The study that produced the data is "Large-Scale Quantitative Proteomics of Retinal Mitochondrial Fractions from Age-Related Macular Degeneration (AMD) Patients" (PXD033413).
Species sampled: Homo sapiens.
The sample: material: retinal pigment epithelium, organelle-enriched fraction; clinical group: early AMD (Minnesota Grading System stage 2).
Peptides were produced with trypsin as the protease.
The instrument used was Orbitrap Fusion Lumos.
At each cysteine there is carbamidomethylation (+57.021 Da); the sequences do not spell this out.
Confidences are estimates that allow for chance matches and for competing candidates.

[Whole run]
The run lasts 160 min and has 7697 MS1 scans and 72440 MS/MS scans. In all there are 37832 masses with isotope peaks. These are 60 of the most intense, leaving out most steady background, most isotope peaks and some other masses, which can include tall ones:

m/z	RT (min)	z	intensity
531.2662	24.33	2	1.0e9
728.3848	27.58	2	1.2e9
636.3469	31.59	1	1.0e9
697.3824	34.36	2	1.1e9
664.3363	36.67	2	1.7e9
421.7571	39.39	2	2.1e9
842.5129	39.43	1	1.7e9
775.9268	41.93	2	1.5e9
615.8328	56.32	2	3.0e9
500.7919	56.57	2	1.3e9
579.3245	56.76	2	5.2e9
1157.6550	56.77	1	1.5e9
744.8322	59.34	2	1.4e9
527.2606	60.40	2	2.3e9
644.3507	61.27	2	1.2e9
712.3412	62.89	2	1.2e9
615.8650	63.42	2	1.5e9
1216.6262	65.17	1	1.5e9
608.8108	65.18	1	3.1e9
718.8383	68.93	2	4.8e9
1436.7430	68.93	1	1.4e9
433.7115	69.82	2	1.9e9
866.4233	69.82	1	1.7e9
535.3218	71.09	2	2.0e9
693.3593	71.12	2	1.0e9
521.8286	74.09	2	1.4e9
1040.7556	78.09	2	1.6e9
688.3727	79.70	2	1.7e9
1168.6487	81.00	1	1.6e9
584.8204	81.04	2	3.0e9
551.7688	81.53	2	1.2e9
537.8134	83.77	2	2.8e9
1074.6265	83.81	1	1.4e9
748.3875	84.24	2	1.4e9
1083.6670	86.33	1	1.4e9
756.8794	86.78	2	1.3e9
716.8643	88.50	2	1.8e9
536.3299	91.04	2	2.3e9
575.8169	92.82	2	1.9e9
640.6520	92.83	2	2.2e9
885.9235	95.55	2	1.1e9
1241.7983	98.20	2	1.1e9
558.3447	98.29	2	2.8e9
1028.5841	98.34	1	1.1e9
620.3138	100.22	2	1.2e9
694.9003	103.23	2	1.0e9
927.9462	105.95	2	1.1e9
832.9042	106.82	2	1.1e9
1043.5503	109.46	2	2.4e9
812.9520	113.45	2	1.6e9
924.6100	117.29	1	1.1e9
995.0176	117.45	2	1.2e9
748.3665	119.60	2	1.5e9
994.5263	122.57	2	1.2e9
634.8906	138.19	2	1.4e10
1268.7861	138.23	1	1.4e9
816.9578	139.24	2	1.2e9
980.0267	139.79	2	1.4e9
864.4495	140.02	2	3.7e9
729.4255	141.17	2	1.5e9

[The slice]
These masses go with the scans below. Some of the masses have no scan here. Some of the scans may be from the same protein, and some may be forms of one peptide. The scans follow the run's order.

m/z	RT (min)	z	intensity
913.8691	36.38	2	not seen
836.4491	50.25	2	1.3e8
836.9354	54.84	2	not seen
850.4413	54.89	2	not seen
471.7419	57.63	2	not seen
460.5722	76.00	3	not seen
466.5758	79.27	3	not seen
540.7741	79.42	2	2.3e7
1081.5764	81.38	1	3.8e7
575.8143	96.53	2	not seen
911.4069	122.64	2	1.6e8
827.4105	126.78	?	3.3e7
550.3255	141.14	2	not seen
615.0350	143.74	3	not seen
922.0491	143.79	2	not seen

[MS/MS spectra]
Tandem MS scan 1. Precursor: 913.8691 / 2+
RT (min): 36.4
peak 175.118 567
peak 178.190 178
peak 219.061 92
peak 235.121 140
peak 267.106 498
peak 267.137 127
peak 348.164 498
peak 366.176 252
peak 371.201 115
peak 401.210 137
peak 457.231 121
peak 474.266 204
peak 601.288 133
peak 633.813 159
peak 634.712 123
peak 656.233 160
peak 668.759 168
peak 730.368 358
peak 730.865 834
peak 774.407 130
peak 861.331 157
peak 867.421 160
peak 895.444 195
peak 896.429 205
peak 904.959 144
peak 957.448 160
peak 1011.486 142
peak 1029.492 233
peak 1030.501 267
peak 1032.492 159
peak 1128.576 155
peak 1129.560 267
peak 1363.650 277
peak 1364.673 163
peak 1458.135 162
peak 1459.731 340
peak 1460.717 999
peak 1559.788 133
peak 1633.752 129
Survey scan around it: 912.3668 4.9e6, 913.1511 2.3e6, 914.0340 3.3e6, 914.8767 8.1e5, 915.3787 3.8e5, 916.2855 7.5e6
Suggested sequence: not identified

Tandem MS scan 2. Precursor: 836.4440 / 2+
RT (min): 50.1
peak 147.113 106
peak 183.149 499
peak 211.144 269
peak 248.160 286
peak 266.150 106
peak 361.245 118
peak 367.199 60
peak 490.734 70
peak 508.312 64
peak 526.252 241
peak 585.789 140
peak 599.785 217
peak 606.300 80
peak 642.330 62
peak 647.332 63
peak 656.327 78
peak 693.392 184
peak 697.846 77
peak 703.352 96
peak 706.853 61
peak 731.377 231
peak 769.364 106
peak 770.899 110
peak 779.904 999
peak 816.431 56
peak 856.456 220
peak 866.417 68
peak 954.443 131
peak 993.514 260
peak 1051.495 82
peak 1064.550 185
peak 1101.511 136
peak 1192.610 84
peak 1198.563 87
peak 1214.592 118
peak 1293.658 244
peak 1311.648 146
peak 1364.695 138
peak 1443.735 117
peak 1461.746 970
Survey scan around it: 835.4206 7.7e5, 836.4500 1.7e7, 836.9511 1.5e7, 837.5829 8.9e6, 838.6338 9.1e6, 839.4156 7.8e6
Suggested sequence: LPPATQAHYGGAFLTK
ID confidence: secure, 99%
Fragment matches: {"147.113": "y1+", "183.149": "a2+", "211.144": "b2+", "248.160": "y2+", "266.150": "internal PPA", "361.245": "y3+", "367.199": "internal PPAT", "508.312": "y4+", "606.300": "internal PATQAH", "647.332": "y12++", "656.327": "b13++", "693.392": "y7+", "731.377": "y14++", "770.899": "y15-H2O++", "779.904": "y15++", "816.431": "b8+", "856.456": "y8+", "993.514": "y9+", "1064.550": "y10+", "1192.610": "y11+", "1293.658": "y12+", "1311.648": "b13+", "1364.695": "y13+", "1443.735": "y14-H2O+", "1461.746": "y14+"}

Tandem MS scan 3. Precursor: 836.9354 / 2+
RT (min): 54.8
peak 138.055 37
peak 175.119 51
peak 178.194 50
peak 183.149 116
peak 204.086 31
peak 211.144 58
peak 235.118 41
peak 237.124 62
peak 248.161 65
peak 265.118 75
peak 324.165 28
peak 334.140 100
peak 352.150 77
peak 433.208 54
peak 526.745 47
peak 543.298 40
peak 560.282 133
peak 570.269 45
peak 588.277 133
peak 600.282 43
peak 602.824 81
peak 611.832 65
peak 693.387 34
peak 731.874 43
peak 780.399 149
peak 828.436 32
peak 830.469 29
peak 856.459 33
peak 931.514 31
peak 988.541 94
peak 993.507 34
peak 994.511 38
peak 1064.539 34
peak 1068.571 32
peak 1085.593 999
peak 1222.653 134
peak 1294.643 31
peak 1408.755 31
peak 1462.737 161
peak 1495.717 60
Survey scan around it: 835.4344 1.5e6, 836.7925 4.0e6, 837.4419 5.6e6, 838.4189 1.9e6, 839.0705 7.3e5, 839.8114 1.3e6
Compared with scan 2, this peptide measures about 0.98 Da heavier. The peaks in common include that scan's b2+, y2+, y7+, y8+, y9+ and y10+. Shifted by that mass, divided by the ion's charge: scan 2's y12+ to 1294.643, y14+ to 1462.737, y14++ to 731.874, y15++ to 780.399.
Suggested sequence: LPPATQ[Deamidated]AHYGGAFLTK
ID confidence: probable, 95%
Fragment matches: {"183.149": "a2+", "211.144": "b2+", "248.161": "y2+", "693.387": "y7+", "731.874": "y14++", "780.399": "y15++", "828.436": "precursor-NH3++", "856.459": "y8+", "993.507": "y9+", "994.511": "y9+ M+1", "1064.539": "y10+", "1294.643": "y12+", "1462.737": "y14+"}

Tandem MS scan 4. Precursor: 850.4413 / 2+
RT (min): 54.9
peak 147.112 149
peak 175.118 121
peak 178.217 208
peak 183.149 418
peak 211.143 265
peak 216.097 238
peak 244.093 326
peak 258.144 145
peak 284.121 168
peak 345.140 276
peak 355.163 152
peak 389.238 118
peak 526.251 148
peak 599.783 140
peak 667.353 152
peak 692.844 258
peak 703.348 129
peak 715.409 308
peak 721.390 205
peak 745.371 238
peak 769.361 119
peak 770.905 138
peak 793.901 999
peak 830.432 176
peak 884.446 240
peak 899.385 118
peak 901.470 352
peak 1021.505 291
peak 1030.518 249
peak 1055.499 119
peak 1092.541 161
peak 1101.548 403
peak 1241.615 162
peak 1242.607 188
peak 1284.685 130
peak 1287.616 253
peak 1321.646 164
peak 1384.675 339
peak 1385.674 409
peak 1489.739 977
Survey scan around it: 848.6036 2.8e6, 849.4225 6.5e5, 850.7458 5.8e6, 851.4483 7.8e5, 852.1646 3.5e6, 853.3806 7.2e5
Against scan 2, this peptide measures about 27.99 Da heavier. Recurring here: scan 2's b2+ and y1+. Moved by the same mass: scan 2's y3+ to 389.238, y7+ to 721.390, y8+ to 884.446, y9+ to 1021.505, y10+ to 1092.541.
Suggested sequence: LPPATQAHYGGAFLT[Formyl]K
ID confidence: probable, 90%
Fragment matches: {"147.112": "y1+", "183.149": "a2+", "211.143": "b2+", "258.144": "y2-H2O+", "389.238": "y3+", "721.390": "y7+", "745.371": "y14++", "793.901": "y15++", "884.446": "y8+", "1021.505": "y9+", "1092.541": "y10+", "1321.646": "y12+", "1489.739": "y14+"}

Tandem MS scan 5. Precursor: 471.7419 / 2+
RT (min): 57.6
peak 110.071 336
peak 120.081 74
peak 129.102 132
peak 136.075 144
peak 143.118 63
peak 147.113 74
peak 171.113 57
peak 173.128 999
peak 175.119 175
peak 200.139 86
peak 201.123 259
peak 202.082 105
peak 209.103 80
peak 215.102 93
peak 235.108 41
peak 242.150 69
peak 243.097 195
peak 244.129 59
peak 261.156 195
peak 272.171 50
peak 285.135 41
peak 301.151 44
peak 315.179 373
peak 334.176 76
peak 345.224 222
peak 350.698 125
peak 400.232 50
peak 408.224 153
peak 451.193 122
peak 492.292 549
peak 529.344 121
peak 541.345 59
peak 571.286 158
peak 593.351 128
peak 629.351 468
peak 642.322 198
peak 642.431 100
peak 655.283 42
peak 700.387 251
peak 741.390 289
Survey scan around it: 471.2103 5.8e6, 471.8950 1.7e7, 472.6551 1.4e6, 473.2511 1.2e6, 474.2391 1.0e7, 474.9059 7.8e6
Suggested sequence: [Formyl]-DVAHFGIR
ID confidence: probable, 85%
Fragment matches: {"110.071": "imm H", "120.081": "imm F", "143.118": "internal VA-CO", "171.113": "internal VA", "175.119": "y1+", "209.103": "internal AH", "215.102": "a2+", "243.097": "b2+", "285.135": "internal HF", "315.179": "y5++", "345.224": "y3+", "350.698": "y6++", "400.232": "y7++", "451.193": "b4+", "492.292": "y4+", "629.351": "y5+", "655.283": "b6+", "700.387": "y6+"}

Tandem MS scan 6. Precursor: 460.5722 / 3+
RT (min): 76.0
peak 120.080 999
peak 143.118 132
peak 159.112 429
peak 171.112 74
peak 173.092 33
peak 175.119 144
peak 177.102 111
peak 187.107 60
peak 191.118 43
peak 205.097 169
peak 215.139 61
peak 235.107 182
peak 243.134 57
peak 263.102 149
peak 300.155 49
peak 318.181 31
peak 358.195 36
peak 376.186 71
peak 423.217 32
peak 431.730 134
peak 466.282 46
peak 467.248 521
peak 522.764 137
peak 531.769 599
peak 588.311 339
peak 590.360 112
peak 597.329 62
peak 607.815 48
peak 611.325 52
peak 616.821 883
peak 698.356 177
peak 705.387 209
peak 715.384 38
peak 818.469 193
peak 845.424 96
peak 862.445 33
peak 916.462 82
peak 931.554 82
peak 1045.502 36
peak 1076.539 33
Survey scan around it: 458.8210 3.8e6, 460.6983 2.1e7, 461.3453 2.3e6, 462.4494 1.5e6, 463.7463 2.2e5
Suggested sequence: FGLEAFSD[Dehydrated]SLRR
ID confidence: favoured, 70%
Other contenders: FGLEAFSDS[Dehydrated]LRR, outside chance, 20%
Too few site-determining ions to place the modification firmly.
Fragment matches (first sequence): {"120.080": "imm F", "143.118": "internal GL-CO", "171.112": "internal GL", "175.119": "y1+", "177.102": "a2+", "205.097": "b2+", "215.139": "internal LE-CO", "235.107": "internal FS", "243.134": "internal LE", "300.155": "internal GLE", "318.181": "b3+", "358.195": "y6++", "423.217": "y7-NH3++", "431.730": "y7++", "467.248": "y8++", "522.764": "y9-H2O++", "531.769": "y9++", "588.311": "y10++", "607.815": "y11-H2O++", "611.325": "y5-NH3+", "616.821": "y11++", "698.356": "y6-NH3+", "715.384": "y6+", "845.424": "y7-NH3+", "862.445": "y7+", "916.462": "y8-NH3+", "1045.502": "y9-NH3+"}

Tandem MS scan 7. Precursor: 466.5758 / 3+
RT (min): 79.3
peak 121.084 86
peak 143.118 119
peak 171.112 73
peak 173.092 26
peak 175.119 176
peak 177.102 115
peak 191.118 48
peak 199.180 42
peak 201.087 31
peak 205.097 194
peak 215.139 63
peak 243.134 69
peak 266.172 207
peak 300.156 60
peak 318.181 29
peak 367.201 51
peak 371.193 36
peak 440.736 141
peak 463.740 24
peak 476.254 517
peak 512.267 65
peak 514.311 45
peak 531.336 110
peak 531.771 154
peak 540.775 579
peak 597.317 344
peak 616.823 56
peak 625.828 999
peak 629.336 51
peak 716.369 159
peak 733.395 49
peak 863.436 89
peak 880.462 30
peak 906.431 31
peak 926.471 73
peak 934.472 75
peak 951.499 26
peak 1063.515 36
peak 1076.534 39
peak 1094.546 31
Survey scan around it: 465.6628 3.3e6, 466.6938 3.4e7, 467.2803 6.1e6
Suggested sequence: FGLEAFSDSLRR
ID confidence: secure, 99%
Fragment matches: {"143.118": "internal GL-CO", "171.112": "internal GL", "173.092": "internal EA-CO", "175.119": "y1+", "177.102": "a2+", "201.087": "internal EA", "205.097": "b2+", "215.139": "internal LE-CO", "243.134": "internal LE", "266.172": "y4++", "300.156": "internal GLE", "318.181": "b3+", "367.201": "y6++", "371.193": "internal GLEA", "440.736": "y7++", "476.254": "y8++", "514.311": "y4-NH3+", "531.336": "y4+", "531.771": "y9-H2O++", "540.775": "y9++", "597.317": "y10++", "616.823": "y11-H2O++", "625.828": "y11++", "629.336": "y5-NH3+", "716.369": "y6-NH3+", "733.395": "y6+", "863.436": "y7-NH3+", "880.462": "y7+", "934.472": "y8-NH3+", "951.499": "y8+", "1063.515": "y9-NH3+"}

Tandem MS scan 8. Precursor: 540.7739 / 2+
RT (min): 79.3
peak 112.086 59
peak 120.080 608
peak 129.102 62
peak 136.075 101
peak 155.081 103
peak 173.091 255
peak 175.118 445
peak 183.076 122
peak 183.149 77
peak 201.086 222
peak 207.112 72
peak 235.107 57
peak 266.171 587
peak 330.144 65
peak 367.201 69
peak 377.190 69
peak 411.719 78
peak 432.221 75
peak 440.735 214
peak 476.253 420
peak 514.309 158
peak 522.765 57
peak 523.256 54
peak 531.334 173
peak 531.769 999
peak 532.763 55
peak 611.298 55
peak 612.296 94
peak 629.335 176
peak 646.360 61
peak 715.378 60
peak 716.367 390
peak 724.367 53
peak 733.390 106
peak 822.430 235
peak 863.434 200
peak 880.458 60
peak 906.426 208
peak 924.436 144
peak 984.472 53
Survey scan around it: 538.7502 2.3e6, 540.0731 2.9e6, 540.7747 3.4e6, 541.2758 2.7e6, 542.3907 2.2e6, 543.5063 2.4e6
Relative to scan 7, the neutral mass is about 317.17 Da lighter. Shared peaks include scan 7's y1+, y4+, y4++, y6+, y6++, y7+, y7++ and y8++.
Suggested sequence: EAFSDSLRR
ID confidence: probable, 90%
Other contenders: EAFSDSIRR, outside chance, 5%
Leucine and isoleucine cannot be told apart here.
Fragment matches (first sequence): {"112.086": "imm R-NH3", "120.080": "imm F", "173.091": "a2+", "175.118": "y1+", "183.076": "b2-H2O+", "201.086": "b2+", "207.112": "internal FS-CO", "235.107": "internal FS", "266.171": "y4++", "330.144": "b3-H2O+", "367.201": "y6++", "432.221": "y7-NH3++", "440.735": "y7++", "476.253": "y8++", "514.309": "y4-NH3+", "531.334": "y4+", "531.769": "precursor-H2O++", "629.335": "y5-NH3+", "646.360": "y5+", "715.378": "y6-H2O+", "716.367": "y6-NH3+", "733.390": "y6+", "863.434": "y7-NH3+", "880.458": "y7+", "906.426": "b8+"}

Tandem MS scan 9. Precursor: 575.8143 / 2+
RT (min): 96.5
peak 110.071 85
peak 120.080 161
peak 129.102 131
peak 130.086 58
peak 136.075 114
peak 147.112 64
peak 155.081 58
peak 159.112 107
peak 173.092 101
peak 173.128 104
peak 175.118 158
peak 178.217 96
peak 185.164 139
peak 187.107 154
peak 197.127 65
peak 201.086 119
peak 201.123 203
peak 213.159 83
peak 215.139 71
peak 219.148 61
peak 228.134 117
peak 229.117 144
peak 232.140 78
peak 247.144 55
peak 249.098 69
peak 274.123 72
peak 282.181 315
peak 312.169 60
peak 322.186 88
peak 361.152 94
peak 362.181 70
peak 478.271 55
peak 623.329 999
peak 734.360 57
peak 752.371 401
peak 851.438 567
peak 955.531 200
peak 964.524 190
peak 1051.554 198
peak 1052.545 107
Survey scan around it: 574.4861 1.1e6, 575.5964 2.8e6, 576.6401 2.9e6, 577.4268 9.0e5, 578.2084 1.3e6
Suggested sequence: VSIVEPGFFR
ID confidence: secure, 99%
Fragment matches: {"120.080": "imm F", "155.081": "internal PG", "159.112": "a2+", "173.128": "internal SI-CO", "175.118": "y1+", "185.164": "internal IV-CO", "187.107": "b2+", "201.123": "internal SI", "213.159": "internal IV", "229.117": "internal VE", "282.181": "b3-H2O+", "312.169": "y5++", "322.186": "y2+", "623.329": "y5+", "734.360": "y6-H2O+", "752.371": "y6+", "851.438": "y7+", "964.524": "y8+", "1051.554": "y9+"}

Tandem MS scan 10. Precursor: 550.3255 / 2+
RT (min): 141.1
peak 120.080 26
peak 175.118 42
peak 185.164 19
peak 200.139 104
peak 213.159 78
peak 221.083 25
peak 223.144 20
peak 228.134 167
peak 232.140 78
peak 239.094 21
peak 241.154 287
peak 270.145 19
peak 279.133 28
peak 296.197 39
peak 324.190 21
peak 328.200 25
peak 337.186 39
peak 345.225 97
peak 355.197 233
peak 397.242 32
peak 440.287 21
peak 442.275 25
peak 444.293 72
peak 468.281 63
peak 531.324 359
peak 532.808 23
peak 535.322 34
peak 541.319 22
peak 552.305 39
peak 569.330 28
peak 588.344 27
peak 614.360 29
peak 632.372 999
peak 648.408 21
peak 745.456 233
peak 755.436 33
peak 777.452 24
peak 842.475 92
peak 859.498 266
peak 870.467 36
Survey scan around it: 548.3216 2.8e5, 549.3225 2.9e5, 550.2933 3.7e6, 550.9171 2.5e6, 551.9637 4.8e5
Suggested sequence: [Formyl]-VINITSVLGR
ID confidence: probable, 85%
Fragment matches: {"175.118": "y1+", "200.139": "internal IN-CO", "213.159": "a2+", "223.144": "b2-H2O+", "228.134": "internal IN", "232.140": "y2+", "241.154": "b2+", "328.200": "y3-NH3+", "337.186": "b3-H2O+", "345.225": "y3+", "355.197": "b3+", "440.287": "a4+", "444.293": "y4+", "468.281": "b4+", "531.324": "y5+", "541.319": "precursor-H2O++", "552.305": "b5-NH3+", "569.330": "b5+", "614.360": "y6-H2O+", "632.372": "y6+", "745.456": "y7+", "755.436": "b7+", "842.475": "y8-NH3+", "859.498": "y8+"}

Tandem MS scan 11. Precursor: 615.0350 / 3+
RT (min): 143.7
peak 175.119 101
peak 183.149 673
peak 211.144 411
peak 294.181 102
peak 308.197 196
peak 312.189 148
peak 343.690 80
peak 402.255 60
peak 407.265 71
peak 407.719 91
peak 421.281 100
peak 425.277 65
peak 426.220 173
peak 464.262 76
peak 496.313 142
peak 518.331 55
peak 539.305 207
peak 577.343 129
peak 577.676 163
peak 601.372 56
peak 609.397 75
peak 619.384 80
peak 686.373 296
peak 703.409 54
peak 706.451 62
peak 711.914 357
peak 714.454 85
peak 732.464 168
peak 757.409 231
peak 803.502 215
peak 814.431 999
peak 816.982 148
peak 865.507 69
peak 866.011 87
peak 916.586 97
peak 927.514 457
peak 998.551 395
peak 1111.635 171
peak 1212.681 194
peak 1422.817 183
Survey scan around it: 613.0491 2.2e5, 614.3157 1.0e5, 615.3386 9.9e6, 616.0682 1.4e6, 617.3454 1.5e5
Suggested sequence: LPPLPLTLALGAFLNHR
ID confidence: secure, 99%
Fragment matches: {"175.119": "y1+", "183.149": "a2+", "211.144": "b2+", "294.181": "internal PLT-H2O", "308.197": "b3+", "312.189": "internal PLT", "343.690": "y5++", "407.719": "y7++", "421.281": "b4+", "425.277": "internal LPLT", "426.220": "y3+", "464.262": "y8++", "496.313": "internal PLTLA", "518.331": "b5+", "539.305": "y4+", "577.343": "y16+++", "577.676": "y16+++ M+1", "609.397": "internal PLTLAL", "619.384": "internal PPLPLT", "686.373": "y5+", "711.914": "y13++", "714.454": "b7-H2O+", "732.464": "b7+", "757.409": "y6+", "814.431": "y7+", "816.982": "y15++", "865.507": "y16++", "866.011": "y16++ M+1", "916.586": "b9+", "927.514": "y8+", "998.551": "y9+", "1111.635": "y10+", "1212.681": "y11+", "1422.817": "y13+"}

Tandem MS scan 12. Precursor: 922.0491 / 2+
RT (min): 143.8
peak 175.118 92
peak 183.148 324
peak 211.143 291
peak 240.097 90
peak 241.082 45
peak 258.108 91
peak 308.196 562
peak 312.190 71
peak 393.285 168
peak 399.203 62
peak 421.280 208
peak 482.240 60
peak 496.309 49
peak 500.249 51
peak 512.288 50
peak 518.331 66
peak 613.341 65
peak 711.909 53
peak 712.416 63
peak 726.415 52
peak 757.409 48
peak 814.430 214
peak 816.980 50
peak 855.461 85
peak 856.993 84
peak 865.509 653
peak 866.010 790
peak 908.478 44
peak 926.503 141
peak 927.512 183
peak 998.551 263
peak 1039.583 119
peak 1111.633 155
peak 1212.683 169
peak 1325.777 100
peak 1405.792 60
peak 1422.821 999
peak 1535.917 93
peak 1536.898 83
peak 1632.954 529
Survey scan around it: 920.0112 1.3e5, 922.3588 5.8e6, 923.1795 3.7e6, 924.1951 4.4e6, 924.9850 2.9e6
Same neutral mass as scan 11, in a different charge state and at about the same time. The peaks in common include scan 11's y8+, y9+, y10+, y11+, y13+, y13++, y15++ and y16++.
Suggested sequence: LPPLPLTLALGAFLNHR
ID confidence: secure, 99%
Fragment matches: {"175.118": "y1+", "183.148": "a2+", "211.143": "b2+", "308.196": "b3+", "312.190": "internal PLT", "393.285": "a4+", "421.280": "b4+", "496.309": "internal PLTLA", "518.331": "b5+", "711.909": "y13++", "712.416": "y13++ M+1", "757.409": "y6+", "814.430": "y7+", "816.980": "y15++", "856.993": "y16-NH3++", "865.509": "y16++", "866.010": "y16++ M+1", "927.512": "y8+", "998.551": "y9+", "1111.633": "y10+", "1212.683": "y11+", "1325.777": "y12+", "1405.792": "y13-NH3+", "1422.821": "y13+", "1535.917": "y14+", "1632.954": "y15+"}
Probable co-eluting peptide: TPMGLLLEALGQEQEAGS (2+), giving b5+ 500.249, b7+ 726.415, b8+ 855.461, b9+ 926.503, b10+ 1039.583

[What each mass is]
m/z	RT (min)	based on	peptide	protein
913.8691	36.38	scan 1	no label	-
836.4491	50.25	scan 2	LPPATQAHYGGAFLTK	RDH5
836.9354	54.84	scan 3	LPPATQ[Deamidated]AHYGGAFLTK	RDH5
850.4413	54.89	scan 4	LPPATQAHYGGAFLT[Formyl]K	RDH5
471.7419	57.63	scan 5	[Formyl]-DVAHFGIR	RDH5
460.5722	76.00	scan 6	FGLEAFSD[Dehydrated]SLRR (site uncertain)	RDH5
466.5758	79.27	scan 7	FGLEAFSDSLRR	RDH5
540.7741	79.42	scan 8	EAFSDSLRR	RDH5 (or a close relative)
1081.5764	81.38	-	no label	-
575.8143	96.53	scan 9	VSIVEPGFFR	RDH5
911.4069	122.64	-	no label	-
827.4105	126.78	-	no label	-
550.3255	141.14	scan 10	[Formyl]-VINITSVLGR	RDH5
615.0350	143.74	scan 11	LPPLPLTLALGAFLNHR	TOMM40
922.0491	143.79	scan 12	LPPLPLTLALGAFLNHR	TOMM40

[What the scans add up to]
- Scans 2, 3, 4, 5, 6, 7, 8, 9 and 10: 6 peptides of Retinol dehydrogenase 5 (RDH5, Q92781). These scans cover residues 158-167, 180-209 and 229-244 of its 318 residues. 1 of the peptides could also come from a close relative.